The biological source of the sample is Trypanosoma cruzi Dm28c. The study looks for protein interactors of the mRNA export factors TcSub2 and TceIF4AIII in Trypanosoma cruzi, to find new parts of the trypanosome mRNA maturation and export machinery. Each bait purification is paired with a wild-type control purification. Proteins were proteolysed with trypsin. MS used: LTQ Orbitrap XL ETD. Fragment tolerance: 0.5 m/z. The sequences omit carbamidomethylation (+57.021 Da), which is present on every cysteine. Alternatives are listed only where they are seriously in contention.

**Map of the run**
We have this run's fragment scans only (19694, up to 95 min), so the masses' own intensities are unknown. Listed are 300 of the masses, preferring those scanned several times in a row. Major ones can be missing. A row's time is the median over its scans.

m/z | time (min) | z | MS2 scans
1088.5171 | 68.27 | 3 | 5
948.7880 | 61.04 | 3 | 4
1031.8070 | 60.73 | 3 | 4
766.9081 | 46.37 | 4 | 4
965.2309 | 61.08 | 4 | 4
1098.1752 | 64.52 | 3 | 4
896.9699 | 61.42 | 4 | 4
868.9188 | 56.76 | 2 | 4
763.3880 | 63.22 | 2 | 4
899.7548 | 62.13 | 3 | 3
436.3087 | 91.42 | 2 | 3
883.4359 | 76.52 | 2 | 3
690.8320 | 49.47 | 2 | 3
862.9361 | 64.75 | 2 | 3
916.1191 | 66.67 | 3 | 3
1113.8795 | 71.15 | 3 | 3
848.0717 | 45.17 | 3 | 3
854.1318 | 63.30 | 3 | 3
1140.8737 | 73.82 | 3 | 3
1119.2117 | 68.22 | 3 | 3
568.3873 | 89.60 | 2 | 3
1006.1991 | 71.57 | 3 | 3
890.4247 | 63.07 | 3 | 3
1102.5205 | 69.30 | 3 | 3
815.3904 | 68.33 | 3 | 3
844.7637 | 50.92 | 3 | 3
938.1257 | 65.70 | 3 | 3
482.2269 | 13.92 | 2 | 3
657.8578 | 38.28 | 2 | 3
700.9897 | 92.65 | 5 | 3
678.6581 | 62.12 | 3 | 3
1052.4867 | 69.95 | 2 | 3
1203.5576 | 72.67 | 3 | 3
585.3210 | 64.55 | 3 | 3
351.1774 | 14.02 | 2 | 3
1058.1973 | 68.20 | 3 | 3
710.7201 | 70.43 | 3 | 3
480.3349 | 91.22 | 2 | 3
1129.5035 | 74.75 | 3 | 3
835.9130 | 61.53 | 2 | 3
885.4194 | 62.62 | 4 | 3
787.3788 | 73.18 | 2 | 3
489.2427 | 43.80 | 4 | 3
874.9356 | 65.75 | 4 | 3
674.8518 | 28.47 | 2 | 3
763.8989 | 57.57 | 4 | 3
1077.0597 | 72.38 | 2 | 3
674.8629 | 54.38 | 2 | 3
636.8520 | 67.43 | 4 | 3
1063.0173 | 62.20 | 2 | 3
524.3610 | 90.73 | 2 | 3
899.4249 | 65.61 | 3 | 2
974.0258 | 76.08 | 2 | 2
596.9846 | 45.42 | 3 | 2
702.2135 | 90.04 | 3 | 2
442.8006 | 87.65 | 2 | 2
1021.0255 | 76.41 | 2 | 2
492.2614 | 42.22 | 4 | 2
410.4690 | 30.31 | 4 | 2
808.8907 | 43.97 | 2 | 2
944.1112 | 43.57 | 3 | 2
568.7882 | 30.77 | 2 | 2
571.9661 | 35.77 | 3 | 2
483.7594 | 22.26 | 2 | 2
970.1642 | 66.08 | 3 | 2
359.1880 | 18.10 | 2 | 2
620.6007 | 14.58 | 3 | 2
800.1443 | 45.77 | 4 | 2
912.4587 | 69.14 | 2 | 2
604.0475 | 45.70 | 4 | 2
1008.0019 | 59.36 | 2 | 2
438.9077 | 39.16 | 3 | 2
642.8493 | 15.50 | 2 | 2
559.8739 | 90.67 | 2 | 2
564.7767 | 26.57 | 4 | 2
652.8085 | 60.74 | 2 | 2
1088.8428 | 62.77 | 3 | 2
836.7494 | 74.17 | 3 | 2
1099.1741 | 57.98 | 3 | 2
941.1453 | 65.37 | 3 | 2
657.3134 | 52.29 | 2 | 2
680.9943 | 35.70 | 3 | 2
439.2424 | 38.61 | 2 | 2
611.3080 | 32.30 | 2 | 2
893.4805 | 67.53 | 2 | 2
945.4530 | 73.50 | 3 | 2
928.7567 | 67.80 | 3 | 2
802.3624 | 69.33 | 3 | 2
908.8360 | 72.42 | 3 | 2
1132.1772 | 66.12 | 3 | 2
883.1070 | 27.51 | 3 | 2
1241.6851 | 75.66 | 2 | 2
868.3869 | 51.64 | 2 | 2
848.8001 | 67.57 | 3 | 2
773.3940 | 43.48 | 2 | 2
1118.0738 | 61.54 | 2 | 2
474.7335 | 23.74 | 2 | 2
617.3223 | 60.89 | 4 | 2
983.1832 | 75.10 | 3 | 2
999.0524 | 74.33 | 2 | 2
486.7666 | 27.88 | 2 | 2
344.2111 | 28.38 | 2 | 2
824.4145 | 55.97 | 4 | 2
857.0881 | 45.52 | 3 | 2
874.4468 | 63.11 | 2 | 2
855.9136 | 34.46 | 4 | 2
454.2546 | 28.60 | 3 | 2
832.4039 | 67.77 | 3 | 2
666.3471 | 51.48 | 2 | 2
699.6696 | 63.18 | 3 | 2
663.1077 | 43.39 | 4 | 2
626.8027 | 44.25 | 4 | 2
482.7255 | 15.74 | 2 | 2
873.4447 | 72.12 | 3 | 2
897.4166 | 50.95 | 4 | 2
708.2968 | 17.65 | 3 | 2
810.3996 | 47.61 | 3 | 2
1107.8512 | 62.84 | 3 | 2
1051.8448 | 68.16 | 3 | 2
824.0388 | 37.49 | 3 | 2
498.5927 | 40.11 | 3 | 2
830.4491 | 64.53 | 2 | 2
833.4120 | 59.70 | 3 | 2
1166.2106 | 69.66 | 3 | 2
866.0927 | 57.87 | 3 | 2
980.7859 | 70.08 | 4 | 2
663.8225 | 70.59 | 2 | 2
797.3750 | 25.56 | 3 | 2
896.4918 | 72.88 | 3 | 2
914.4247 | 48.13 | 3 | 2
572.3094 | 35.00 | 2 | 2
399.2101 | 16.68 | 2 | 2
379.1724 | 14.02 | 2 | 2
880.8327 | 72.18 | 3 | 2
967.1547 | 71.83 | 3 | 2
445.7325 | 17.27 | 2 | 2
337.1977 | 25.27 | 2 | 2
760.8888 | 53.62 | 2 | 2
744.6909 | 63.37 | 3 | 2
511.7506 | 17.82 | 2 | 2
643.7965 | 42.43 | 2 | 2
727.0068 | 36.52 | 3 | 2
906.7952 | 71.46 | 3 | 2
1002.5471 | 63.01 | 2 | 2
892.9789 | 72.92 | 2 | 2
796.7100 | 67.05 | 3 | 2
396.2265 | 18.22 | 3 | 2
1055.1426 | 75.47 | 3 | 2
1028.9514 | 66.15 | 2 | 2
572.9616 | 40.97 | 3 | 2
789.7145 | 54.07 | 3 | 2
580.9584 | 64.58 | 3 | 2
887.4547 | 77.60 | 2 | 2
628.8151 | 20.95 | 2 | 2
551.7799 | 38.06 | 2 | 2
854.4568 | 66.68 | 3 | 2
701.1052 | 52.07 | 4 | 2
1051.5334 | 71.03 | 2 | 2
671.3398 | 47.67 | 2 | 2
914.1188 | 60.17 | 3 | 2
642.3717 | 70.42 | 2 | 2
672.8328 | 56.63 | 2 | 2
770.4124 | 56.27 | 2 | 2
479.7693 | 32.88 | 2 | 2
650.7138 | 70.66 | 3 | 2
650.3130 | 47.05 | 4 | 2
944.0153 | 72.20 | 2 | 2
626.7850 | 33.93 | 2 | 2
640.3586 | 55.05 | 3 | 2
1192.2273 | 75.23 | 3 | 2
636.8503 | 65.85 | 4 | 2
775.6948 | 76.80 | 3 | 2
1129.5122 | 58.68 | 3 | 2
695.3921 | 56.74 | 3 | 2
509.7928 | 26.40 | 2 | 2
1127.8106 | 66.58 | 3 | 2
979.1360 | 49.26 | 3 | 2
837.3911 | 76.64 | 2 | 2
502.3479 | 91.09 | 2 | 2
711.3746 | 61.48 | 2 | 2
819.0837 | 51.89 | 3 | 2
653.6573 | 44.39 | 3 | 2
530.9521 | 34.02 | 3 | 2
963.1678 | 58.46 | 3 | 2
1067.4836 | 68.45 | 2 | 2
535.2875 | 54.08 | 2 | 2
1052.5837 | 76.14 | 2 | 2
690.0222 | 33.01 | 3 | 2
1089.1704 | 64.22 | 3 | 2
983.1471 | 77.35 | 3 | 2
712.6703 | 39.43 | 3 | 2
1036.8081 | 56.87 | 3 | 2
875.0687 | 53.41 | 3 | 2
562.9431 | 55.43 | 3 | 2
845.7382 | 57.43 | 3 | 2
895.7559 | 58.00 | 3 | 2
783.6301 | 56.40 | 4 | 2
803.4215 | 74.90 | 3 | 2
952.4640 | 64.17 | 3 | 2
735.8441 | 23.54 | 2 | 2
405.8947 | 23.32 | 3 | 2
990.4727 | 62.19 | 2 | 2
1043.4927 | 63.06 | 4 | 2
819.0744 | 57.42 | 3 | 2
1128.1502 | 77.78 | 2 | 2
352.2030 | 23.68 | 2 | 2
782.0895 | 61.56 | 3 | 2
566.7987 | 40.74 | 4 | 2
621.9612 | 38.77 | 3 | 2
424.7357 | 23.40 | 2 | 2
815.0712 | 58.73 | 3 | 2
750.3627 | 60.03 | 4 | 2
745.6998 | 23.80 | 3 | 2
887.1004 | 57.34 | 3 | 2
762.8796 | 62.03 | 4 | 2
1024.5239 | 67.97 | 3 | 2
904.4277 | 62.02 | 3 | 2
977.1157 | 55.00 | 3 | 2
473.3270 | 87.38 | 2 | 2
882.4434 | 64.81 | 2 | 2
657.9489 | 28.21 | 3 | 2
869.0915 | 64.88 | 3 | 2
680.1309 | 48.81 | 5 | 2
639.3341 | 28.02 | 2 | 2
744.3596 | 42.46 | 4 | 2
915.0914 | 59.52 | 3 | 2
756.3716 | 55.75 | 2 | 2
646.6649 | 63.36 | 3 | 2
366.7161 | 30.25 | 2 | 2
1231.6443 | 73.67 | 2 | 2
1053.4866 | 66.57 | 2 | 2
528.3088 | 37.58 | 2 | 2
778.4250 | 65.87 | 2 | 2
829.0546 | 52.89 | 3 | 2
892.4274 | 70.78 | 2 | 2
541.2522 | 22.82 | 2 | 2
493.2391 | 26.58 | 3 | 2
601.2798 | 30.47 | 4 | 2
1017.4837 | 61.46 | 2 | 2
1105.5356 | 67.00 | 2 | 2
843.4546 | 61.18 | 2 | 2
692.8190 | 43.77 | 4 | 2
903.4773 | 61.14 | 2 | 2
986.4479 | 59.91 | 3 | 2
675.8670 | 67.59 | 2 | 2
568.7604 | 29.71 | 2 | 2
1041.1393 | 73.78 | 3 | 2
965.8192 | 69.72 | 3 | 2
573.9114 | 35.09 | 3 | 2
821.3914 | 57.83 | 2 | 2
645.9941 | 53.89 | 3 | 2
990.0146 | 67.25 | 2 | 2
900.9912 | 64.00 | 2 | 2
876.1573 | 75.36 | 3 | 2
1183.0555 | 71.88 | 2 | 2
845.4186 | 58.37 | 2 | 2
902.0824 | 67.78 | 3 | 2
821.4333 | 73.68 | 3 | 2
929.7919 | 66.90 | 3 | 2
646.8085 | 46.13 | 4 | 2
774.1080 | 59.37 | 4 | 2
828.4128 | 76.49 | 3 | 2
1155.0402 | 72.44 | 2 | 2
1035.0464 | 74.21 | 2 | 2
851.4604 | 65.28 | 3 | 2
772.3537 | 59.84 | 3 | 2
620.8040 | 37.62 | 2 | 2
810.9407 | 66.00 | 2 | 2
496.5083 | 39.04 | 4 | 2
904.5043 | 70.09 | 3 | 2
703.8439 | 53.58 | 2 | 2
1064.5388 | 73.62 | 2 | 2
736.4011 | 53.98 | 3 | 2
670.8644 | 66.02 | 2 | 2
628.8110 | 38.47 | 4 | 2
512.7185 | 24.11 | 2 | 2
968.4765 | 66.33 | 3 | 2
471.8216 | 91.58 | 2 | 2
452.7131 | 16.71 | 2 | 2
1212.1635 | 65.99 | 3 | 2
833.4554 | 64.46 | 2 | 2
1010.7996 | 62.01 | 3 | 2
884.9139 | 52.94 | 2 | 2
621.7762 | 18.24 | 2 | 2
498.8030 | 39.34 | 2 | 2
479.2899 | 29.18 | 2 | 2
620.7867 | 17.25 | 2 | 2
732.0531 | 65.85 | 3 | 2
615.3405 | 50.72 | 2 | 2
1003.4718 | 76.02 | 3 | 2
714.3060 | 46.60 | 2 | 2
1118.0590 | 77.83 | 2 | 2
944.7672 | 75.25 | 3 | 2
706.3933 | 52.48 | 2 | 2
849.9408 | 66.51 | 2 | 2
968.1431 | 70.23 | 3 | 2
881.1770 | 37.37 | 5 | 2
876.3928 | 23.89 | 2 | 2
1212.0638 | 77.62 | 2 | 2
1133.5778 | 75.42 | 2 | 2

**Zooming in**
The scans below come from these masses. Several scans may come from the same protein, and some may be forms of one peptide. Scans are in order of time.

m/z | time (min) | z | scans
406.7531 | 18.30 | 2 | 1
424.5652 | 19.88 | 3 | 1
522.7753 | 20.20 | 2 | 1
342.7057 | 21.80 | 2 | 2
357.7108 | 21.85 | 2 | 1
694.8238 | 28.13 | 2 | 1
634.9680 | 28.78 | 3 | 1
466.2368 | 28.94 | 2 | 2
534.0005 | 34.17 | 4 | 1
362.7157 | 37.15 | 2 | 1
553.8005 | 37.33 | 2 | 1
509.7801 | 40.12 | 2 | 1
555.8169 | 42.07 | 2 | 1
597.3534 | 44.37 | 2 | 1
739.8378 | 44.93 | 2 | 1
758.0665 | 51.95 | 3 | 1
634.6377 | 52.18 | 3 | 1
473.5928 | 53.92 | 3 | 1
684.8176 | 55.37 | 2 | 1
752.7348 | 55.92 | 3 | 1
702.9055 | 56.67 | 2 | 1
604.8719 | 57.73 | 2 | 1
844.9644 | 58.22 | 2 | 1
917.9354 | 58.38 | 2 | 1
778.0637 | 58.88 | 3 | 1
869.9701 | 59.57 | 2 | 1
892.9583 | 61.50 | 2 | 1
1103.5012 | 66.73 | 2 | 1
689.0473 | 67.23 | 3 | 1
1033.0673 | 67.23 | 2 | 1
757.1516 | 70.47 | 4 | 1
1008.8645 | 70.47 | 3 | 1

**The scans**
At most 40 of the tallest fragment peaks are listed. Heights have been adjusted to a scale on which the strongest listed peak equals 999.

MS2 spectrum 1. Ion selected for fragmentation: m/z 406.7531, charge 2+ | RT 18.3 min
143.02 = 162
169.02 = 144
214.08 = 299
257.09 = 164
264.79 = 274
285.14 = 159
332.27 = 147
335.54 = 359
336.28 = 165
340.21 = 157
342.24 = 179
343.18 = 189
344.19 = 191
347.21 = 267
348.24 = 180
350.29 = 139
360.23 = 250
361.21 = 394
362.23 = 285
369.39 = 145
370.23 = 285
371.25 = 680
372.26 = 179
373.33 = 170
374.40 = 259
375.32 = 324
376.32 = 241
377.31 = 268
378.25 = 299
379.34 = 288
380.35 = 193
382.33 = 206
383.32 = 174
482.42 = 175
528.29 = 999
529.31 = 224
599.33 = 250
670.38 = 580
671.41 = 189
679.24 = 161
First choice: AAAAPVGKK
Assignment confidence: 99%
Competing matches: none in contention
From: Putative 60S ribosomal protein L19 (C4B63_30g166, A0A2V2VAX3)
Matched peaks: {"y3 +GKK": 332.27, "y5 +PV": 528.29, "y5(2+)": 264.79, "y6 +A": 599.33, "y7 +A": 670.38, "y7(2+)": 335.54, "y8(2+) +A": 371.25, "b2 +AA": 143.02, "b3 +A": 214.08, "b4 +A": 285.14, "a4 or y2-18": 257.09, "y5 13C": 529.31, "y7 13C": 671.41}

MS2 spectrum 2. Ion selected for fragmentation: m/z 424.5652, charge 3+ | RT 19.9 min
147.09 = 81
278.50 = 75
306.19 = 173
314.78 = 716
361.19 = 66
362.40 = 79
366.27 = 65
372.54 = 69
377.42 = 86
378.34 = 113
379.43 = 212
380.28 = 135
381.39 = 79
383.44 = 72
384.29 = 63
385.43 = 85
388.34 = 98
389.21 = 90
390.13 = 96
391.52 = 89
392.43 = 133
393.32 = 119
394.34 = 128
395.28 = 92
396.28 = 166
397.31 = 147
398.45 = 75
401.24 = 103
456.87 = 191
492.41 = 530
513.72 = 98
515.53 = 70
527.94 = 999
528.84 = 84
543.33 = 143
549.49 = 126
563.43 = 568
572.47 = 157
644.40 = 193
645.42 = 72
First choice: ARREDAAAAAAAK
Assignment confidence: 99%
Competing matches: none in contention
From: Putative 60S ribosomal protein L19 (C4B63_30g166, A0A2V2VAX3)
Matched peaks: {"y1 +K": 147.09, "y8": 644.40, "b5(2+)": 314.78, "b9(2+)": 456.87, "b10(2+) +A": 492.41, "b11(2+) +A": 527.94, "b12(2+) +A": 563.43, "b3-18": 366.27, "y8 13C": 645.42}

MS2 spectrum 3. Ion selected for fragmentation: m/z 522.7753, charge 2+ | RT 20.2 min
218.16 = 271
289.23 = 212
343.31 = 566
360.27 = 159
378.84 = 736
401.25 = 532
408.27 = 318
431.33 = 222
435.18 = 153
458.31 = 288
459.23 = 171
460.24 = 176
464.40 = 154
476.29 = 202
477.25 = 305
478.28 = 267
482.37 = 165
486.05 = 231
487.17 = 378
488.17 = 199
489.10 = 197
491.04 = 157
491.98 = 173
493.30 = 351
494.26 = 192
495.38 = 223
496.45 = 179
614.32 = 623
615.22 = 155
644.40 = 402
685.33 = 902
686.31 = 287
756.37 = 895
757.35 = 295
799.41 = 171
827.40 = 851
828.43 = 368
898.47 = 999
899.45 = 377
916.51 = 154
First choice: REDAAAAAAAK
Assignment confidence: 99%
Competing matches: none in contention
From: Putative 60S ribosomal protein L19 (C4B63_30g166, A0A2V2VAX3)
Matched peaks: {"y2 +AK": 218.16, "y3 +A": 289.23, "y4 +A": 360.27, "y5 +A": 431.33, "y8 +AAA": 644.40, "b3 +RED": 401.25, "b6 +AAA": 614.32, "b7 +A": 685.33, "b8 +A": 756.37, "b8(2+)": 378.84, "b9 +A": 827.40, "b10 +A": 898.47, "a9": 799.41, "b6 13C": 615.22, "b7 13C": 686.31, "b8 13C": 757.35, "b9 13C": 828.43, "b10 13C": 899.45}

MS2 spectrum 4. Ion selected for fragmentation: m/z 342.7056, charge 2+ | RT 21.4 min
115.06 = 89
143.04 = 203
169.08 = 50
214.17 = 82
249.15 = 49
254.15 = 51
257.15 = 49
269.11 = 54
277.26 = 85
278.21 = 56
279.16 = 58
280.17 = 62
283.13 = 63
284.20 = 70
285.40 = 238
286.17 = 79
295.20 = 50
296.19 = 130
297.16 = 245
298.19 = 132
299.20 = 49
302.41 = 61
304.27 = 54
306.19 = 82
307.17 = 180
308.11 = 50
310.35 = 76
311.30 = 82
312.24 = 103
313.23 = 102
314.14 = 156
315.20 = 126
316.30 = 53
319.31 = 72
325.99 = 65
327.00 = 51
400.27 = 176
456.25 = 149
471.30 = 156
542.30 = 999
Compared with scan 1, the neutral mass is about 128.10 Da lighter. Shared peaks include that scan's b2 and b3. Shifted by that mass, divided by the ion's charge: scan 1's y5 to 400.27 (y4 here), y6 to 471.30 (y5 here), y7 to 542.30 (y6 here), y8(2+) to 307.17 (y7(2+) here).
First choice: AAAAPVGK
Assignment confidence: 98%
Competing matches: none in contention
From: Putative 60S ribosomal protein L19 (C4B63_30g166, A0A2V2VAX3)
Matched peaks: {"y4": 400.27, "y5 +A": 471.30, "y6 +A": 542.30, "y7(2+) +A": 307.17, "b2 +AA": 143.04, "b3 +A": 214.17, "a2": 115.06, "a4": 257.15}

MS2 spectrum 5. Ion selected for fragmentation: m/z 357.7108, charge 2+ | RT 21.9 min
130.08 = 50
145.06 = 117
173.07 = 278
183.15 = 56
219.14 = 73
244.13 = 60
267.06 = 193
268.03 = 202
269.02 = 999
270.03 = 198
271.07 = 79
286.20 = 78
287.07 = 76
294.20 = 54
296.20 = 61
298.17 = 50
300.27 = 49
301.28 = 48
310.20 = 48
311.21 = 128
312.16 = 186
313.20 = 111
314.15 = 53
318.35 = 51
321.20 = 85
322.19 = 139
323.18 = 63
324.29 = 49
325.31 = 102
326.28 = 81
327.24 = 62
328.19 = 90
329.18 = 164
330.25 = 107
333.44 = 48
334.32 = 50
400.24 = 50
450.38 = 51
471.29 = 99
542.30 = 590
First choice: TAAAPVGK
Assignment confidence: 55%
Competing matches: none in contention
From: a variant or close relative of Putative 60S ribosomal protein L19 (C4B63_30g166, A0A2V2VAX3), if the peptide is right
Matched peaks: {"y4": 400.24, "y5 +A": 471.29, "y6 +A": 542.30, "b2 +TA": 173.07, "b3 +A": 244.13, "y1-17": 130.08, "y3-17": 286.20, "a2": 145.06}

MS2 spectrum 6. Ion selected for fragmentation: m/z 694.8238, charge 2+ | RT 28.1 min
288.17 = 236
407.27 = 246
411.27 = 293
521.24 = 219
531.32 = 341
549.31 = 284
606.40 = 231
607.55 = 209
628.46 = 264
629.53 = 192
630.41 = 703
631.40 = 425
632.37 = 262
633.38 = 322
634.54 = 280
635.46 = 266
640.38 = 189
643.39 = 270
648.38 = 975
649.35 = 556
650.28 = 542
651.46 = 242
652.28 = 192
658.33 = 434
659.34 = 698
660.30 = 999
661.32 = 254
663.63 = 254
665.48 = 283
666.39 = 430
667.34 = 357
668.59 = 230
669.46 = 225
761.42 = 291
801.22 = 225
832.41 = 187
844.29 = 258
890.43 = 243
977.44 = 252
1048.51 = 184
First choice: PNEASEISNANSR
Assignment confidence: 90%
Competing matches: none in contention
From: Putative 60S ribosomal protein L19 (C4B63_30g166, A0A2V2VAX3)
Matched peaks: {"y6": 648.38, "y7 +I": 761.42, "y8 +E": 890.43, "y9 +S": 977.44, "y10 +A": 1048.51, "b6": 628.46}

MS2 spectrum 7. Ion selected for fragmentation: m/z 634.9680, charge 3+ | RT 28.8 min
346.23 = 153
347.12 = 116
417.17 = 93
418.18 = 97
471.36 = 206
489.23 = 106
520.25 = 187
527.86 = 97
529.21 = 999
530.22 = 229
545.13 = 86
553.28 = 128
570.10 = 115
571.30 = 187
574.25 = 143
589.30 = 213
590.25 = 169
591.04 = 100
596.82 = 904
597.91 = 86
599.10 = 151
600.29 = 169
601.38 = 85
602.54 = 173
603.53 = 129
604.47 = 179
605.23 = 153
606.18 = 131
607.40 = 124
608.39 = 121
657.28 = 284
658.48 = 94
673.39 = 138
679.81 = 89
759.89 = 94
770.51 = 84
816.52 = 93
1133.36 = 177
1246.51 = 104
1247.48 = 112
First choice: DRICGACEGGGIKPGAER
Assignment confidence: 99%
Competing matches: none in contention
From: Putative heat shock protein DNAJ (C4B63_58g135, A0A2V2UZG5)
Matched peaks: {"y5": 529.21, "y6 +K": 657.28, "y7 +I": 770.51, "y10(2+) +GGG": 471.36, "y14(2+)": 679.81, "y15(2+) +C": 759.89, "y16(2+) +I": 816.52, "y17(3+) +R": 596.82, "b4": 545.13, "b6 +GA": 673.39, "b7(2+) +C": 417.17, "b11": 1133.36, "b12 +I": 1246.51, "a5": 574.25, "y5 13C": 530.22}

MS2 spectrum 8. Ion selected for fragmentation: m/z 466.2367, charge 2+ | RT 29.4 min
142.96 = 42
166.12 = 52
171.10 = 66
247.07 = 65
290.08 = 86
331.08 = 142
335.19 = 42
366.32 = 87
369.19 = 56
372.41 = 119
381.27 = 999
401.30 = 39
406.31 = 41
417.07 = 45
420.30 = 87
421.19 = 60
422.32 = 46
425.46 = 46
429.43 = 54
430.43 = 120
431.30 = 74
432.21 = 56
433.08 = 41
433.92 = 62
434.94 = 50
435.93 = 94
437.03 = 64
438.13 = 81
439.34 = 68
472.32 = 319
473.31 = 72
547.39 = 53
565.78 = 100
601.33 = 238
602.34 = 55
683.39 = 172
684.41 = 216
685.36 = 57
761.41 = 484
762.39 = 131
First choice: AVCEPISR
Assignment confidence: 80%
Competing matches: none in contention
From: NADH dehydrogenase (TCDM_02932, V5DLP7), if the peptide is right
Matched peaks: {"y4": 472.32, "y5 +E": 601.33, "y6 +C": 761.41, "y6(2+)": 381.27, "b2 +AV": 171.10, "b3 +C": 331.08, "y6-18(2+)": 372.41, "y4 13C": 473.31, "y5 13C": 602.34, "y6 13C": 762.39}

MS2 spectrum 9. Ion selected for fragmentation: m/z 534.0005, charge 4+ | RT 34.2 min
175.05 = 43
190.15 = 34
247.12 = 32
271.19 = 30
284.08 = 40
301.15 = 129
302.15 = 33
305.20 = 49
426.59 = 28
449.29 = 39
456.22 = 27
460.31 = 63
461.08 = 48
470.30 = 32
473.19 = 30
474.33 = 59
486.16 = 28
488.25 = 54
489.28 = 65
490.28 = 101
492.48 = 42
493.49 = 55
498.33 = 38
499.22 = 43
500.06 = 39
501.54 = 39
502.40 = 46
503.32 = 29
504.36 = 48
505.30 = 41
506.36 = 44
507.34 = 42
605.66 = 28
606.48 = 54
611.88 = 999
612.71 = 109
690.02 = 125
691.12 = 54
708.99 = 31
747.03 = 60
First choice: YHPDKNPGDQEAAEMFKR
Assignment confidence: 85%
Competing matches: none in contention
From: Putative heat shock protein DNAJ (C4B63_58g135, A0A2V2UZG5)
Matched peaks: {"y1 +R": 175.05, "y12(2+)": 690.02, "y13(2+) +N": 747.03, "y16(3+) +PDK": 611.88, "b2 +YH": 301.15}

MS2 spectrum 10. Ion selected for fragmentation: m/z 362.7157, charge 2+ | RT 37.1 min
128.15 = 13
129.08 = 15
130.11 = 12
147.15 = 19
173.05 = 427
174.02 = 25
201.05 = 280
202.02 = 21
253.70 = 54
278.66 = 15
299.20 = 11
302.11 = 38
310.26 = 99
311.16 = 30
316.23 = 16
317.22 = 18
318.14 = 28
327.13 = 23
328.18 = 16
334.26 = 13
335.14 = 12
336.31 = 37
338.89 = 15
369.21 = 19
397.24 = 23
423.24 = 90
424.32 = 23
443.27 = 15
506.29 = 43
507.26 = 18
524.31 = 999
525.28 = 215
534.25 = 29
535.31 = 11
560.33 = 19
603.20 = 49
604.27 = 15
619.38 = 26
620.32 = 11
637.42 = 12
First choice: SLTPPPL
Assignment confidence: 75%
Competing matches: none in contention
From: Uncharacterized protein (TCDM_05146, V5DFP8), if the peptide is right
Matched peaks: {"y4": 423.24, "y5 +T": 524.31, "b2 +SL": 201.05, "b3 +T": 302.11, "y5-18": 506.29, "y6-18": 619.38, "a2": 173.05, "y4 13C": 424.32, "y5-18 13C": 507.26, "y5 13C": 525.28, "y6-18 13C": 620.32}

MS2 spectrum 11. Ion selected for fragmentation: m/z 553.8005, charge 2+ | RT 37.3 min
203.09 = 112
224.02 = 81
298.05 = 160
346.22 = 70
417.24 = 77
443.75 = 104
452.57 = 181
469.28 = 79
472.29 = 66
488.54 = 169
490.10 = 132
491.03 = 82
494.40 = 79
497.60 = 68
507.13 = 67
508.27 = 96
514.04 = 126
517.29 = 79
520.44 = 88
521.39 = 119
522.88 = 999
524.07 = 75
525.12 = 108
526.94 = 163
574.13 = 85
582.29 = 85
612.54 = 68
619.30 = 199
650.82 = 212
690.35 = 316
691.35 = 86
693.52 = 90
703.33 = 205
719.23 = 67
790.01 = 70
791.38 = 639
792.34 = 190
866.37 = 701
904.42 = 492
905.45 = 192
First choice: TTITAETLEK
Assignment confidence: 99%
Competing matches: none in contention
From: NADH dehydrogenase (TCDM_02932, V5DLP7)
Matched peaks: {"y5": 619.30, "y6 +A": 690.35, "y7 +T": 791.38, "y8 +I": 904.42, "b2 +TT": 203.09, "b4 +IT": 417.24, "y4-18": 472.29, "y8-18(2+)": 443.75, "y9-18(2+)": 494.40, "b3-18": 298.05, "y6 13C": 691.35, "y7 13C": 792.34, "y8 13C": 905.45}

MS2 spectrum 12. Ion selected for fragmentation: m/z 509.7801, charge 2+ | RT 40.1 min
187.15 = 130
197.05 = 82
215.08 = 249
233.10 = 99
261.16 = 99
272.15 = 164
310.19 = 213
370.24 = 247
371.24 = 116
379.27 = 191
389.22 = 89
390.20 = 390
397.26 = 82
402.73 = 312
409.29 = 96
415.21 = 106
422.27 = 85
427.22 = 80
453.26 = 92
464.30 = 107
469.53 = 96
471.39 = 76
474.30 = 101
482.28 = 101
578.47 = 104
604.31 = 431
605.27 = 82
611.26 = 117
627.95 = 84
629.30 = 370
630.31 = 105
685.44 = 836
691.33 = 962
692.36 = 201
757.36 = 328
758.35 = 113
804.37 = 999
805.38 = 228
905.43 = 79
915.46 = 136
First choice: LTLSDVSQR
Assignment confidence: 99%
Competing matches: none in contention
From: Putative heat shock protein DNAJ (C4B63_58g135, A0A2V2UZG5)
Matched peaks: {"y3 +SQR": 390.20, "y5 +DV": 604.31, "y6 +S": 691.33, "y7 +L": 804.37, "y7(2+)": 402.73, "y8 +T": 905.43, "y8(2+)": 453.26, "b2 +LT": 215.08, "b4 +LS": 415.21, "b6 +DV": 629.30, "y4-18": 471.39, "b2-18": 197.05, "b3-18": 310.19, "b4-18": 397.26, "b6-18": 611.26, "a2": 187.15, "y5 13C": 605.27, "b6 13C": 630.31, "y6 13C": 692.36, "y7 13C": 805.38}

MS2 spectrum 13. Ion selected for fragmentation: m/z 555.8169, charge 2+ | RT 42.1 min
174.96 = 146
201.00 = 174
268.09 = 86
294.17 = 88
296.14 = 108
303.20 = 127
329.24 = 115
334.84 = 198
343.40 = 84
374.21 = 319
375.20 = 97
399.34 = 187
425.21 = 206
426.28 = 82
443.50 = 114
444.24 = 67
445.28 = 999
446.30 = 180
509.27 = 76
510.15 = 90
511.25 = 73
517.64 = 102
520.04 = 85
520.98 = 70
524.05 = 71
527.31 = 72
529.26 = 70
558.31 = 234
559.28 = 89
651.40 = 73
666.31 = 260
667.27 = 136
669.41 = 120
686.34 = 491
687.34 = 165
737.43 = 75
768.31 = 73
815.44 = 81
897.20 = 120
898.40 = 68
First choice: [Gln->pyro-Glu]-QLAEQLAAKR
Assignment confidence: 99%
Competing matches: none in contention
From: Putative 60S ribosomal protein L19 (C4B63_30g166, A0A2V2VAX3)
Matched peaks: {"y1 +R": 174.96, "y2 +K": 303.20, "y3 +A": 374.21, "y4 +A": 445.28, "y5 +L": 558.31, "y6 +Q": 686.34, "y7 +E": 815.44, "y8(2+) +A": 444.24, "b3 +[Gln->pyro-Glu]-QLA": 296.14, "b4 +E": 425.21, "b6 +QL": 666.31, "b7 +A": 737.43, "y6-17": 669.41, "y7-18(2+)": 399.34, "a3": 268.09, "y3 13C": 375.20, "b4 13C": 426.28, "y4 13C": 446.30, "y5 13C": 559.28, "b6 13C": 667.27, "y6 13C": 687.34}

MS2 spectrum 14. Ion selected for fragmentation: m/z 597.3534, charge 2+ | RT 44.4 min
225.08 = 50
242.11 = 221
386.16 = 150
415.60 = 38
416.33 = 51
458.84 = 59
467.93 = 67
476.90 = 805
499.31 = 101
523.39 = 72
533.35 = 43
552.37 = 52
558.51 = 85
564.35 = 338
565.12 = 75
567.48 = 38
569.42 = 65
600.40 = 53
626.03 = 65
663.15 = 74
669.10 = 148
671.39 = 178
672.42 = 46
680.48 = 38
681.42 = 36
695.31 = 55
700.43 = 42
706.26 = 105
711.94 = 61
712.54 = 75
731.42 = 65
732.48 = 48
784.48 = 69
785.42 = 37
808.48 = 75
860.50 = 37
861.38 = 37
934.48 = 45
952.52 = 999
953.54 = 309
First choice: IQPALATLPNR
Assignment confidence: 99%
Competing matches: none in contention
From: NADH dehydrogenase (TCDM_02932, V5DLP7)
Matched peaks: {"y3 +PNR": 386.16, "y4 +L": 499.31, "y5 +T": 600.40, "y6 +A": 671.39, "y7 +L": 784.48, "y9 +PA": 952.52, "y9(2+)": 476.90, "b2 +IQ": 242.11, "b5 +PAL": 523.39, "b7 +AT": 695.31, "b8 +L": 808.48, "y9-18": 934.48, "b2-17": 225.08, "y6 13C": 672.42, "y7 13C": 785.42, "y9 13C": 953.54}

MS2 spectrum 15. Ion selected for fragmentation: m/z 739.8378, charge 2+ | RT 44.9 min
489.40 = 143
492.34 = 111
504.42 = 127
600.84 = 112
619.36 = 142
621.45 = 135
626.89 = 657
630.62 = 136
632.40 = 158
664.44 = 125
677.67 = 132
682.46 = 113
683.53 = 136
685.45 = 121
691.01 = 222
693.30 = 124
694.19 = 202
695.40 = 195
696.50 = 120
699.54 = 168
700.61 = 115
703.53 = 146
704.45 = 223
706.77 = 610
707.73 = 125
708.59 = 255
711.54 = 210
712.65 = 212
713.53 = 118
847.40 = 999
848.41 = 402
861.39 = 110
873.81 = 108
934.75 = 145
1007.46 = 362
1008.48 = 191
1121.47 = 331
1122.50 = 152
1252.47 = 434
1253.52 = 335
First choice: IIMNCPEEMDVK
Assignment confidence: 99%
Competing matches: none in contention
From: Putative retrotransposon hot spot (RHS) protein (C4B63_142g26, A0A2V2UP53)
Matched peaks: {"y4": 492.34, "y5 +E": 621.45, "y7 +PE": 847.40, "y8 +C": 1007.46, "y8(2+)": 504.42, "y9 +N": 1121.47, "y10 +M": 1252.47, "y10(2+)": 626.89, "y11(2+) +I": 683.53, "b5": 632.40, "y7 13C": 848.41, "y8 13C": 1008.48, "y9 13C": 1122.50, "y10 13C": 1253.52}

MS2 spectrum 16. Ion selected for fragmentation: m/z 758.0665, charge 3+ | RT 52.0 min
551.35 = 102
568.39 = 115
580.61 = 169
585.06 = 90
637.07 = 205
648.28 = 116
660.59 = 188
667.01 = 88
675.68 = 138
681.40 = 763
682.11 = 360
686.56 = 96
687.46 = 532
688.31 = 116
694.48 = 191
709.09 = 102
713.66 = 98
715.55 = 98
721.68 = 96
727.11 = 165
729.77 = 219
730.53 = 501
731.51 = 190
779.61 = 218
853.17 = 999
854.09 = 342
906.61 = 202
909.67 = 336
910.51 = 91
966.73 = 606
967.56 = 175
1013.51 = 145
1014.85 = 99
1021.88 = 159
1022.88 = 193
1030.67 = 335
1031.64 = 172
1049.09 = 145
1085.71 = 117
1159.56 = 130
First choice: LVQNIM[Oxidation]VADLPTTDLEEAKR
Assignment confidence: 99%
Competing matches: none in contention
From: NADH dehydrogenase (TCDM_02932, V5DLP7)
Matched peaks: {"y10": 1159.56, "y10(2+)": 580.61, "y11(2+) +L": 637.07, "y12(2+) +D": 694.48, "y13(2+) +A": 729.77, "y14(2+) +V": 779.61, "y15(2+) +M[Oxidation]": 853.17, "y16(2+) +I": 909.67, "y17(2+) +N": 966.73, "y18(2+) +Q": 1030.67, "y18(3+)": 687.46, "b5": 568.39, "b6 +M[Oxidation]": 715.55, "b5-17": 551.35}

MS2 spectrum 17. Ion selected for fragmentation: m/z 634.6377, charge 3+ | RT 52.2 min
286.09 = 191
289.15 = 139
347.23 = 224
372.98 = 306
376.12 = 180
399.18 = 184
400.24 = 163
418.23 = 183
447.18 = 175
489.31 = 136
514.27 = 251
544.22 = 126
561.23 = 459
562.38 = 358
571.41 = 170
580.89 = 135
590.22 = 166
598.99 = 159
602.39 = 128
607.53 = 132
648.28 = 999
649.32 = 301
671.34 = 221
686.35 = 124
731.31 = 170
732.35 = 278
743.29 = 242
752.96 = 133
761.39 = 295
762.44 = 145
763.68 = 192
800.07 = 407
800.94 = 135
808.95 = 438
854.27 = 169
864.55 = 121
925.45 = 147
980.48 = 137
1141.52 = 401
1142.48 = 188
Against scan 6, this peptide measures about 513.26 Da heavier. The peaks in common include that scan's y6 and y7. Shifted by that mass: that scan's b6 to 1141.52 (b10 here).
First choice: VWLDPNEASEISNANSR
Assignment confidence: 99%
Competing matches: none in contention
From: Putative 60S ribosomal protein L19 (C4B63_30g166, A0A2V2VAX3)
Matched peaks: {"y3 +NSR": 376.12, "y4 +A": 447.18, "y5 +N": 561.23, "y6 +S": 648.28, "y7 +I": 761.39, "y9(2+) +SE": 489.31, "y15(2+)": 808.95, "b2 +VW": 286.09, "b3 +L": 399.18, "b4 +D": 514.27, "b7 +PNE": 854.27, "b8 +A": 925.45, "b10 +SE": 1141.52, "b10(2+)": 571.41, "b12(2+) +IS": 671.34, "b14(2+) +NA": 763.68, "b16(2+) +NS": 864.55, "y5-17": 544.22, "y15-18(2+)": 800.07, "y7-18 or y14-18(2+)": 743.29, "y6 13C": 649.32, "y7 13C": 762.44, "b10 13C": 1142.48}

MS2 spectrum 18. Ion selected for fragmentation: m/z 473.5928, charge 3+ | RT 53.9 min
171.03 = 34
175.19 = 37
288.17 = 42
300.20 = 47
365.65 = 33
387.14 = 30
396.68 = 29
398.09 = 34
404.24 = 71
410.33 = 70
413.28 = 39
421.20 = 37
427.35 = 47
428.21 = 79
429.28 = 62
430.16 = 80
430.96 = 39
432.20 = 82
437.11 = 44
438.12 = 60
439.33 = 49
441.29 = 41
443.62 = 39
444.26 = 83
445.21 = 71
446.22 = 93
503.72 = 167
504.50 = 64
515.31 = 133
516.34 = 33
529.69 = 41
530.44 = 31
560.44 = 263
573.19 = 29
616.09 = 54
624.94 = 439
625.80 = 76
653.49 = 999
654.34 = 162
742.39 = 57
First choice: LGELFEELANKR
Assignment confidence: 99%
Competing matches: none in contention
From: MIF4G domain-containing protein (TCDM_03311, V5BTU8)
Matched peaks: {"y1 +R": 175.19, "y8(2+)": 503.72, "y10(2+) +EL": 624.94, "y11(2+) +G": 653.49, "b2 +LG": 171.03, "b3 +E": 300.20, "b4 +L": 413.28, "y7(2+) or y11-18(3+)": 430.16, "y9(2+) or b5": 560.44}

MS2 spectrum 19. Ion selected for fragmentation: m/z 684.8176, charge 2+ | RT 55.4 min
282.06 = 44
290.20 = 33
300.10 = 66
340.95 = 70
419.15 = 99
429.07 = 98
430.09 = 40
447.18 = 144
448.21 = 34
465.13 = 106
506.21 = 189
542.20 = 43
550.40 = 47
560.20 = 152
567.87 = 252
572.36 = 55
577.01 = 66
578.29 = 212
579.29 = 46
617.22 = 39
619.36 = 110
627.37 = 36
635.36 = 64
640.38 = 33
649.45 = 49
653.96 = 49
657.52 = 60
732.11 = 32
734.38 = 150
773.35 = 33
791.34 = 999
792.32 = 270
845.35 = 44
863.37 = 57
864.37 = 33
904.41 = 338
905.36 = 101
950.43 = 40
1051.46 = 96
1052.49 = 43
First choice: DTTFIGDLSEDR
Assignment confidence: 99%
Competing matches: none in contention
From: NADH dehydrogenase (TCDM_02932, V5DLP7)
Matched peaks: {"y3 +EDR": 419.15, "y4 +S": 506.21, "y5 +L": 619.36, "y6 +D": 734.38, "y7 +G": 791.34, "y8 +I": 904.41, "y9 +F": 1051.46, "y10(2+) +T": 577.01, "y11(2+) +T": 627.37, "b4": 465.13, "b5 +I": 578.29, "b6 +G": 635.36, "b8 +DL": 863.37, "b9 +S": 950.43, "y7-18": 773.35, "y10-18(2+)": 567.87, "b3-18": 300.10, "b4-18": 447.18, "b5-18": 560.20, "b6-18": 617.22, "b8-18": 845.35, "a5": 550.40, "b4-18 13C": 448.21, "b5 13C": 579.29, "y7 13C": 792.32, "b8 13C": 864.37, "y8 13C": 905.36, "y9 13C": 1052.49}

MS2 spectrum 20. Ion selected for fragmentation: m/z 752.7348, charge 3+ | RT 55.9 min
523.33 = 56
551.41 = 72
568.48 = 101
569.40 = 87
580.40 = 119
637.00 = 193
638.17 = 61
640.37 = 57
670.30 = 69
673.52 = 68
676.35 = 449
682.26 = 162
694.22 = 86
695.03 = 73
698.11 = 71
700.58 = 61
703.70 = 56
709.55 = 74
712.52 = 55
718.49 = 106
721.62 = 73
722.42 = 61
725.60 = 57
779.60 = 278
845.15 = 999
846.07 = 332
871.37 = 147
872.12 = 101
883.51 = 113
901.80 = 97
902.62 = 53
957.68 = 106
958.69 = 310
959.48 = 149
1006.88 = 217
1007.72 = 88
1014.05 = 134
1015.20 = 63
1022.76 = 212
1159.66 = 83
Relative to scan 16, this peptide measures about 16.00 Da lighter. The peaks in common include that scan's b5, y10, y10(2+), y11(2+), y12(2+) and y14(2+). Moved by the same mass, divided by the ion's charge: scan 16's y15(2+) to 845.15, y16(2+) to 901.80, y17(2+) to 958.69, y18(2+) to 1022.76.
First choice: LVQNIMVADLPTTDLEEAKR
Assignment confidence: 90%
Competing matches: none in contention
From: NADH dehydrogenase (TCDM_02932, V5DLP7)
Matched peaks: {"y10": 1159.66, "y10(2+)": 580.40, "y11(2+) +L": 637.00, "y12(2+) +D": 694.22, "y14(2+) +VA": 779.60, "y15(2+) +M": 845.15, "y16(2+) +I": 901.80, "y17(2+) +N": 958.69, "y18(2+) +Q": 1022.76, "b5": 568.48, "b5-17": 551.41, "y18(3+) or b6-17": 682.26}

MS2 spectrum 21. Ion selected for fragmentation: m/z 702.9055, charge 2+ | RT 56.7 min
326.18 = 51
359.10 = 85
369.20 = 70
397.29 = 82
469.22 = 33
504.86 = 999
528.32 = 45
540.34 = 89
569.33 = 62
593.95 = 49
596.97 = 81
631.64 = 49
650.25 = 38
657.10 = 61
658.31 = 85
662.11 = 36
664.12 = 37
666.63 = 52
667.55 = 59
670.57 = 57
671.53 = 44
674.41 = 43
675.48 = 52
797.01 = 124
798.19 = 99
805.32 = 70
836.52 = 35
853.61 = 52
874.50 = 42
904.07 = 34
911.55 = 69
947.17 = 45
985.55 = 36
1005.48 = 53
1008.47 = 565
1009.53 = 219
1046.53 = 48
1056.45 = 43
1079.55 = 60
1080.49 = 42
First choice: LVLAPPMNPIPSR
Assignment confidence: 99%
Competing matches: none in contention
From: MIF4G domain-containing protein (TCDM_03311, V5BTU8)
Matched peaks: {"y3 +PSR": 359.10, "y5 +PI": 569.33, "y8 +PMN": 911.55, "y9 +P": 1008.47, "y9(2+)": 504.86, "y10 +A": 1079.55, "y10(2+)": 540.34, "y11(2+) +L": 596.97, "b3 +LVL": 326.18, "b4 +A": 397.29, "b8": 836.52, "b10 +PI": 1046.53, "a4": 369.20, "y9 13C": 1009.53, "y10 13C": 1080.49}

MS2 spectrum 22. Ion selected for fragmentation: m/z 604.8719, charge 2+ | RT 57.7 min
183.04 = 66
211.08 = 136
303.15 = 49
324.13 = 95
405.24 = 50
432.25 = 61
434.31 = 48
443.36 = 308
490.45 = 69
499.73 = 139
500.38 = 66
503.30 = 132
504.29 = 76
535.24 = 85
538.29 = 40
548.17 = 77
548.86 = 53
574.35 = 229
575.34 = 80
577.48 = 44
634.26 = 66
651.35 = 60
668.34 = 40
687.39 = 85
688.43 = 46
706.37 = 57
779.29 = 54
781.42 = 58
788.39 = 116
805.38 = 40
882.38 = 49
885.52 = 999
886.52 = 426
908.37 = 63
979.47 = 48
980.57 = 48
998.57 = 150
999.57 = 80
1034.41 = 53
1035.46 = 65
First choice: LPLPTLAAVASR
Assignment confidence: 99%
Competing matches: none in contention
From: NADH dehydrogenase (TCDM_02932, V5DLP7)
Matched peaks: {"y4": 432.25, "y5 +A": 503.30, "y6 +A": 574.35, "y7 +L": 687.39, "y8 +T": 788.39, "y9 +P": 885.52, "y9(2+)": 443.36, "y10 +L": 998.57, "y10(2+)": 499.73, "b2 +LP": 211.08, "b3 +L": 324.13, "b7": 706.37, "a2": 183.04, "y6 13C": 575.34, "y9 13C": 886.52, "y10 13C": 999.57}

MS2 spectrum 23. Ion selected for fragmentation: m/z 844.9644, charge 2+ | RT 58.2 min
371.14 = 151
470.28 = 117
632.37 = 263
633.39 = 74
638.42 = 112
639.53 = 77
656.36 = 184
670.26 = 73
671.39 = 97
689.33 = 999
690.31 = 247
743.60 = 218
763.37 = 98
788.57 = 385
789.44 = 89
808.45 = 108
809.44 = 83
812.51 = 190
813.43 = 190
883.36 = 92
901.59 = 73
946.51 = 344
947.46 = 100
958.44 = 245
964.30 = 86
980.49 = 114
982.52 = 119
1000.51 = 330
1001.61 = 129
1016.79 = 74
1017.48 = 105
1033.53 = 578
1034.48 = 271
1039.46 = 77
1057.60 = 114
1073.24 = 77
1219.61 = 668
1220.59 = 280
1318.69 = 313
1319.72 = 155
First choice: TGLVVWSTGVGPSSLTK
Assignment confidence: 90%
Competing matches: none in contention
From: NADH dehydrogenase (TCDM_02932, V5DLP7)
Matched peaks: {"y6": 632.37, "y7 +G": 689.33, "y8 +V": 788.57, "y10 +TG": 946.51, "y11 +S": 1033.53, "y12 +W": 1219.61, "y13 +V": 1318.69, "b4": 371.14, "b5 +V": 470.28, "b6 +W": 656.36, "b9 +STG": 901.59, "b10 +V": 1000.51, "b11 +G": 1057.60, "y7-18": 671.39, "b6-18": 638.42, "b9-18": 883.36, "b10-18": 982.52, "b11-18": 1039.46, "y6 13C": 633.39, "y7 13C": 690.31, "y8 13C": 789.44, "y10 13C": 947.46, "b10 13C": 1001.61, "y11 13C": 1034.48, "y12 13C": 1220.59, "y13 13C": 1319.72}

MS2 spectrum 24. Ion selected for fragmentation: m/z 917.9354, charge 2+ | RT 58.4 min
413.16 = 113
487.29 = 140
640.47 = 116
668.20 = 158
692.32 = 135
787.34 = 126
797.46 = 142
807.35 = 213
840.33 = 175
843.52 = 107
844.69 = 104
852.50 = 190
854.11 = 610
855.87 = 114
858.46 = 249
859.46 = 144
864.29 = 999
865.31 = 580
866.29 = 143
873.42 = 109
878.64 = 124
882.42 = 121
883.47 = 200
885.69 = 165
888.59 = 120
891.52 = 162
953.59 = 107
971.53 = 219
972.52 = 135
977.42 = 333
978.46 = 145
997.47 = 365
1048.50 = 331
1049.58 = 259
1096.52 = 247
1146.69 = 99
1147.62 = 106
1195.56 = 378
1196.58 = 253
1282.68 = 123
First choice: GAPISDVFAIGDCAANEK
Assignment confidence: 90%
Competing matches: none in contention
From: NADH dehydrogenase (TCDM_02932, V5DLP7)
Matched peaks: {"y6": 692.32, "y7 +D": 807.35, "y8 +G": 864.29, "y9 +I": 977.42, "y10 +A": 1048.50, "y11 +F": 1195.56, "y16(2+)": 854.11, "b7": 640.47, "b8 +F": 787.34, "b9 +A": 858.46, "b10 +I": 971.53, "b10-18": 953.59, "b9 13C": 859.46, "y8 13C": 865.31, "b10 13C": 972.52, "y9 13C": 978.46, "y10 13C": 1049.58, "y11 13C": 1196.58}

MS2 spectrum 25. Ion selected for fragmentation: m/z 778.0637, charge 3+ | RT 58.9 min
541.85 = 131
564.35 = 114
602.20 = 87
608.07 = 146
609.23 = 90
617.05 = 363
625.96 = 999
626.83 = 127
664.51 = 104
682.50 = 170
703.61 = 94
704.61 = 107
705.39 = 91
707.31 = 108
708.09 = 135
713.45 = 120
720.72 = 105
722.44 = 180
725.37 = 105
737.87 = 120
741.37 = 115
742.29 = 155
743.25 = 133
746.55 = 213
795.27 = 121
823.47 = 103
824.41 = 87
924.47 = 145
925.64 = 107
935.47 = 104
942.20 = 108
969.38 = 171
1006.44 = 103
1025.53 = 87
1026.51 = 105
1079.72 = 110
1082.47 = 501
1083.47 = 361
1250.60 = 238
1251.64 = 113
First choice: NHCVFTPLLPQTTTGTLEFR
Assignment confidence: 90%
Competing matches: none in contention
From: NADH dehydrogenase (TCDM_02932, V5DLP7)
Matched peaks: {"y4": 564.35, "y6 +GT": 722.44, "y7 +T": 823.47, "y8 +T": 924.47, "y9 +T": 1025.53, "y11 +PQ": 1250.60, "y11(2+)": 625.96, "y12(2+) +L": 682.50, "b8": 969.38, "b9 +L": 1082.47, "b9(2+)": 541.85, "b18(2+)": 1006.44, "b19(2+) +F": 1079.72, "y11-18(2+)": 617.05, "b6-18": 741.37, "b6-17": 742.29, "b13-18(2+)": 746.55, "y8 13C": 925.64, "b9 13C": 1083.47, "y11 13C": 1251.64}

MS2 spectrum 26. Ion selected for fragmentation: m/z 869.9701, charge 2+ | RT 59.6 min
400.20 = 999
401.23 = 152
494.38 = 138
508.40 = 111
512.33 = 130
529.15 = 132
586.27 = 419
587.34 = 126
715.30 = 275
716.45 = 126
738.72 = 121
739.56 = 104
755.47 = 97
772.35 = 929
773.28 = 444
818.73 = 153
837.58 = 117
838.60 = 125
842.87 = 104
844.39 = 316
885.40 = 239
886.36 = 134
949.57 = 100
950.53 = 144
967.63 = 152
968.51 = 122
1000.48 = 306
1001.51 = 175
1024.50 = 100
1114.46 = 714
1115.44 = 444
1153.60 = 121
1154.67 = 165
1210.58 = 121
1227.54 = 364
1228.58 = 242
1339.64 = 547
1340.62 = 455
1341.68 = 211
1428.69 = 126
First choice: LVVSLINDIGEGEPAGR
Assignment confidence: 99%
Competing matches: none in contention
From: MIF4G domain-containing protein (TCDM_03311, V5BTU8)
Matched peaks: {"y4": 400.20, "y5 +E": 529.15, "y6 +G": 586.27, "y7 +E": 715.30, "y8 +G": 772.35, "y9 +I": 885.40, "y10 +D": 1000.48, "y11 +N": 1114.46, "y12 +I": 1227.54, "y13 +L": 1340.62, "b5": 512.33, "b9": 967.63, "b10 +G": 1024.50, "b11 +E": 1153.60, "b12 +G": 1210.58, "b13 +E": 1339.64, "b5-18": 494.38, "b9-18": 949.57, "b9-17": 950.53, "y4 13C": 401.23, "y6 13C": 587.34, "y7 13C": 716.45, "y8 13C": 773.28, "y9 13C": 886.36, "y10 13C": 1001.51, "y11 13C": 1115.44, "y12 13C": 1228.58, "y13 13C": 1341.68}

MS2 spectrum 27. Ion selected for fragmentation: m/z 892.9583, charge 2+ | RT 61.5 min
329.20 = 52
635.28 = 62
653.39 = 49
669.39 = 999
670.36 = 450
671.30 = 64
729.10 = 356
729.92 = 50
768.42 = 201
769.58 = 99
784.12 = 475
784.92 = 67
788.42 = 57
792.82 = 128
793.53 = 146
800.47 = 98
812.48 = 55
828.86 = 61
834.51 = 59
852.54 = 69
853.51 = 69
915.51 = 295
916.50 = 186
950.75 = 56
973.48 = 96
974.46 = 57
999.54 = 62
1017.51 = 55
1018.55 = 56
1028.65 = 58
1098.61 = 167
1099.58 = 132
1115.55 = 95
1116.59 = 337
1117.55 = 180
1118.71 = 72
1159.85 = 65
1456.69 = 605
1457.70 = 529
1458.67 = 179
First choice: SIQPEDSIFVPYYVK
Assignment confidence: 99%
Competing matches: none in contention
From: MIF4G domain-containing protein (TCDM_03311, V5BTU8)
Matched peaks: {"y5": 669.39, "y6 +V": 768.42, "y7 +F": 915.51, "y8 +I": 1028.65, "y9 +S": 1115.55, "y12 +PED": 1456.69, "y12(2+)": 729.10, "y13(2+) +Q": 792.82, "b3 +SIQ": 329.20, "b9": 1017.51, "b10 +V": 1116.59, "y13-18(2+)": 784.12, "b6-17": 653.39, "b8-18": 852.54, "b9-18": 999.54, "y9-17 or b10-18": 1098.61, "y6 13C": 769.58, "y7 13C": 916.50, "b10 13C": 1117.55, "y12 13C": 1457.70}

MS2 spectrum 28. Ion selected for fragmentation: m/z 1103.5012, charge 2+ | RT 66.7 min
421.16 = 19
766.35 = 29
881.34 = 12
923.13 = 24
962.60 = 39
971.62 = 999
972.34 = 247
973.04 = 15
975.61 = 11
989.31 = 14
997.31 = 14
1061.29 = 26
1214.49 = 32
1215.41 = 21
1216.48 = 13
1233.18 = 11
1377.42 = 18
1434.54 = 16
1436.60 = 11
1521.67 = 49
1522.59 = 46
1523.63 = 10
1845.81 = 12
First choice: YTPPLLSGYSMDDTEDVFR
Assignment confidence: 99%
Competing matches: none in contention
From: MIF4G domain-containing protein (TCDM_03311, V5BTU8)
Matched peaks: {"y3 +VFR": 421.16, "y6 +TED": 766.35, "y7 +D": 881.34, "y10 +SMD": 1214.49, "y12 +GY": 1434.54, "y13 +S": 1521.67, "y16(2+) +PLL": 923.13, "y17(2+) +P": 971.62, "y17-18(2+)": 962.60, "y10 13C": 1215.41, "y13 13C": 1522.59}

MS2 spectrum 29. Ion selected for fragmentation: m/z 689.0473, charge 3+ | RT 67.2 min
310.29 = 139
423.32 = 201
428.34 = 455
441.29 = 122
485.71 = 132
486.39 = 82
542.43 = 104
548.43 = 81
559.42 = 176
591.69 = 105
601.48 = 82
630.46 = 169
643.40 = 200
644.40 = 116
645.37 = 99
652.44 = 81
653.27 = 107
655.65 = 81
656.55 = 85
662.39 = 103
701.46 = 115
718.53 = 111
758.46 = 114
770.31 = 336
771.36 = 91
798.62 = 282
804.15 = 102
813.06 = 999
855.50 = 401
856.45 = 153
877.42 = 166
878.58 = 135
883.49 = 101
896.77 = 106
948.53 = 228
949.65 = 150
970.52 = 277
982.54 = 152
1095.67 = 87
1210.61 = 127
First choice: LITIPCGQVIDPGAAWVVR
Assignment confidence: 99%
Competing matches: none in contention
From: Putative heat shock protein DNAJ (C4B63_58g135, A0A2V2UZG5)
Matched peaks: {"y4": 559.42, "y5 +A": 630.46, "y6 +A": 701.46, "y7 +G": 758.46, "y8 +P": 855.50, "y8(2+)": 428.34, "y9 +D": 970.52, "y9(2+)": 485.71, "y10(2+) +I": 542.43, "y15(2+)": 813.06, "b4": 441.29, "b8": 883.49, "b9 +V": 982.54, "b10 +I": 1095.67, "b10(2+)": 548.43, "b11 +D": 1210.61, "b14(2+) +PGA": 718.53, "b17(2+) +AWV": 896.77, "b3-18": 310.29, "b4-18": 423.32, "y8 13C": 856.45}

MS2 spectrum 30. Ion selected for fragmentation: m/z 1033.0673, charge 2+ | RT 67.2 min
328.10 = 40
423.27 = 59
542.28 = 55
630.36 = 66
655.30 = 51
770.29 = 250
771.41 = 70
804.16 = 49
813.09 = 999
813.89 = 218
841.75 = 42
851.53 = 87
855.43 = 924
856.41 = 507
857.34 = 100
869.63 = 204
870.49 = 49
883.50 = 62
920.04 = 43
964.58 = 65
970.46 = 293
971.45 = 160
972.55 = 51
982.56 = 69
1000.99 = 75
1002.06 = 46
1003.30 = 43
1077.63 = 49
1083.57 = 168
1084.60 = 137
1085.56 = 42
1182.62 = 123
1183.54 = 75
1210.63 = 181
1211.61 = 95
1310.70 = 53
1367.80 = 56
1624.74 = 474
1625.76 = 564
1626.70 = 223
The same neutral mass as scan 29, in a different charge state and at about the same time. The peaks in common include scan 29's b8, b9, b11, y5, y8, y9 and y15(2+).
First choice: LITIPCGQVIDPGAAWVVR
Assignment confidence: 99%
Competing matches: none in contention
From: Putative heat shock protein DNAJ (C4B63_58g135, A0A2V2UZG5)
Matched peaks: {"y5": 630.36, "y8 +PGA": 855.43, "y9 +D": 970.46, "y10 +I": 1083.57, "y11 +V": 1182.62, "y12 +Q": 1310.70, "y13 +G": 1367.80, "y15 +PC": 1624.74, "y15(2+)": 813.09, "y16(2+) +I": 869.63, "y17(2+) +T": 920.04, "b3 +LIT": 328.10, "b8": 883.50, "b9 +V": 982.56, "b11 +ID": 1210.63, "b4-18": 423.27, "b9-18": 964.58, "b10-18": 1077.63, "y8 13C": 856.41, "y9 13C": 971.45, "y10 13C": 1084.60, "y11 13C": 1183.54, "b11 13C": 1211.61, "y15 13C": 1625.76}

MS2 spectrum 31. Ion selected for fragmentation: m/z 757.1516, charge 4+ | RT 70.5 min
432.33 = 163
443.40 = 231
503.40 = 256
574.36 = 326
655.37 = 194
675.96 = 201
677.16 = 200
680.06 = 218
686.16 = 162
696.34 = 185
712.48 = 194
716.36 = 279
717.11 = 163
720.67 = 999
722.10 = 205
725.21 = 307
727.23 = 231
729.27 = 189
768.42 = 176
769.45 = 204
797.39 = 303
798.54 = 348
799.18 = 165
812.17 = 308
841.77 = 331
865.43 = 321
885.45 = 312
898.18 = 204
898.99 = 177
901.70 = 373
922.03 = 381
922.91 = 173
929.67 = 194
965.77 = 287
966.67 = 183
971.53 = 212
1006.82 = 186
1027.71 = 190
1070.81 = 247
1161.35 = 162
First choice: GAPISDVFAIGDCAANEKLPLPTLAAVASR via the M+1 peak
Assignment confidence: 60%
Competing matches: none in contention
From: NADH dehydrogenase (TCDM_02932, V5DLP7), if the peptide is right
Matched peaks: {"y4": 432.33, "y5 +A": 503.40, "y6 +A": 574.36, "y9 +PTL": 885.45, "y9(2+)": 443.40, "y20(2+)": 1027.71, "b10": 971.53, "b19(2+)": 965.77, "b21(2+) +PL": 1070.81, "b8-18": 769.45}

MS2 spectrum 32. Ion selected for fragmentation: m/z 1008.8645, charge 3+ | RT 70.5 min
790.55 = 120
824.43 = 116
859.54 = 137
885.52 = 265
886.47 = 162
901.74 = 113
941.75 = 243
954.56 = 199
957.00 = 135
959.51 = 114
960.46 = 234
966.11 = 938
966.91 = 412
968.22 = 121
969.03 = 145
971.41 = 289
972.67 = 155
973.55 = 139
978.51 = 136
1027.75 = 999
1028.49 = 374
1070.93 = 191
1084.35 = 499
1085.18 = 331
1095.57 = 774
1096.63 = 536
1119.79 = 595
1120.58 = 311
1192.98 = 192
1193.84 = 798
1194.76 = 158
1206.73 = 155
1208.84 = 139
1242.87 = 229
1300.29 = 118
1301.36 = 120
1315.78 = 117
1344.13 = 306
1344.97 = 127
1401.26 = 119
First choice: GAPISDVFAIGDCAANEKLPLPTLAAVASR
Assignment confidence: 90%
Competing matches: none in contention
From: NADH dehydrogenase (TCDM_02932, V5DLP7)
Matched peaks: {"y9": 885.52, "y11 +PL": 1095.57, "y12 +L": 1208.84, "y15(2+) +NEK": 790.55, "y18(2+) +CAA": 941.75, "y20(2+) +GD": 1027.75, "y21(2+) +I": 1084.35, "y22(2+) +A": 1119.79, "y23(2+) +F": 1192.98, "y24(2+) +V": 1242.87, "y25(2+) +D": 1300.29, "y26(2+) +S": 1344.13, "b10": 971.41, "b11 +G": 1028.49, "b21(2+)": 1070.93, "y9 13C": 886.47, "y11 13C": 1096.63}

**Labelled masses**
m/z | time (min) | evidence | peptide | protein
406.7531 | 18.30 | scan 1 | AAAAPVGKK | Putative 60S ribosomal protein L19 (A0A2V2VAX3)
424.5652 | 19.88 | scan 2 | ARREDAAAAAAAK | Putative 60S ribosomal protein L19 (A0A2V2VAX3)
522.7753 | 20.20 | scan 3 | REDAAAAAAAK | Putative 60S ribosomal protein L19 (A0A2V2VAX3)
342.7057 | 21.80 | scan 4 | AAAAPVGK | Putative 60S ribosomal protein L19 (A0A2V2VAX3)
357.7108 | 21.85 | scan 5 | TAAAPVGK (uncertain) | a variant or close relative of Putative 60S ribosomal protein L19 (A0A2V2VAX3), if the peptide is right
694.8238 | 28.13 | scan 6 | PNEASEISNANSR | Putative 60S ribosomal protein L19 (A0A2V2VAX3)
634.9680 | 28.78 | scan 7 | DRICGACEGGGIKPGAER | Putative heat shock protein DNAJ (A0A2V2UZG5)
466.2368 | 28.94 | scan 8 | AVCEPISR (uncertain) | NADH dehydrogenase (V5DLP7), if the peptide is right
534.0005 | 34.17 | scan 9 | YHPDKNPGDQEAAEMFKR | Putative heat shock protein DNAJ (A0A2V2UZG5)
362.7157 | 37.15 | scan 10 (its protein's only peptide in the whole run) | SLTPPPL (uncertain) | Uncharacterized protein (V5DFP8), if the peptide is right (rests on one peptide)
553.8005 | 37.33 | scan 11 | TTITAETLEK | NADH dehydrogenase (V5DLP7)
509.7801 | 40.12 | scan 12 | LTLSDVSQR | Putative heat shock protein DNAJ (A0A2V2UZG5)
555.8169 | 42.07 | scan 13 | [Gln->pyro-Glu]-QLAEQLAAKR | Putative 60S ribosomal protein L19 (A0A2V2VAX3)
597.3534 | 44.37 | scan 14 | IQPALATLPNR | NADH dehydrogenase (V5DLP7)
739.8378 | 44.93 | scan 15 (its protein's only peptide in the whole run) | IIMNCPEEMDVK | Putative retrotransposon hot spot (RHS) protein (A0A2V2UP53) (rests on one peptide)
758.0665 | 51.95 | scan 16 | LVQNIM[Oxidation]VADLPTTDLEEAKR | NADH dehydrogenase (V5DLP7)
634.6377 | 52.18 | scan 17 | VWLDPNEASEISNANSR | Putative 60S ribosomal protein L19 (A0A2V2VAX3)
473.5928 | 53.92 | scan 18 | LGELFEELANKR | MIF4G domain-containing protein (V5BTU8)
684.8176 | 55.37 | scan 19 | DTTFIGDLSEDR | NADH dehydrogenase (V5DLP7)
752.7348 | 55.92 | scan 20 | LVQNIMVADLPTTDLEEAKR | NADH dehydrogenase (V5DLP7)
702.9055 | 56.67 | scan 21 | LVLAPPMNPIPSR | MIF4G domain-containing protein (V5BTU8)
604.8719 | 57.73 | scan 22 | LPLPTLAAVASR | NADH dehydrogenase (V5DLP7)
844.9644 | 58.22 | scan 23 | TGLVVWSTGVGPSSLTK | NADH dehydrogenase (V5DLP7)
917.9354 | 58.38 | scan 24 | GAPISDVFAIGDCAANEK | NADH dehydrogenase (V5DLP7)
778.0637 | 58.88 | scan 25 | NHCVFTPLLPQTTTGTLEFR | NADH dehydrogenase (V5DLP7)
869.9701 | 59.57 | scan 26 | LVVSLINDIGEGEPAGR | MIF4G domain-containing protein (V5BTU8)
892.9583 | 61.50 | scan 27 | SIQPEDSIFVPYYVK | MIF4G domain-containing protein (V5BTU8)
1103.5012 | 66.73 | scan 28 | YTPPLLSGYSMDDTEDVFR | MIF4G domain-containing protein (V5BTU8)
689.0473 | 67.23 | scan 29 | LITIPCGQVIDPGAAWVVR | Putative heat shock protein DNAJ (A0A2V2UZG5)
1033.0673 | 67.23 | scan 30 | LITIPCGQVIDPGAAWVVR | Putative heat shock protein DNAJ (A0A2V2UZG5)
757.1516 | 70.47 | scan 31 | GAPISDVFAIGDCAANEKLPLPTLAAVASR via the M+1 peak (uncertain) | NADH dehydrogenase (V5DLP7), if the peptide is right
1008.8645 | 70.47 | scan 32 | GAPISDVFAIGDCAANEKLPLPTLAAVASR | NADH dehydrogenase (V5DLP7)

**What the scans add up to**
- Scans 1, 2, 3, 4, 6, 13 and 17: 7 peptides of Putative 60S ribosomal protein L19 (C4B63_30g166, A0A2V2VAX3). These scans cover residues 22-38, 154-163, 188-200 and 338-346 of its 351 residues. Scan 5 may belong here too.
- Scans 7, 9, 12, 29 and 30: 4 peptides of Putative heat shock protein DNAJ (C4B63_58g135, A0A2V2UZG5). These scans cover residues 33-50, 134-151, 291-309 and 364-372 of its 421 residues.
- Scans 11, 14, 16, 19, 20, 22, 23, 24, 25 and 32: 9 peptides of NADH dehydrogenase (TCDM_02932, V5DLP7). These scans cover residues 43-62, 71-81, 159-178, 273-289, 313-342, 431-442 and 472-481 of its 512 residues. Scans 8 and 31 may belong here too.
- Scans 18, 21, 26, 27 and 28: 5 peptides of MIF4G domain-containing protein (TCDM_03311, V5BTU8). These scans cover residues 193-224, 402-414, 469-480 and 582-600 of its 738 residues.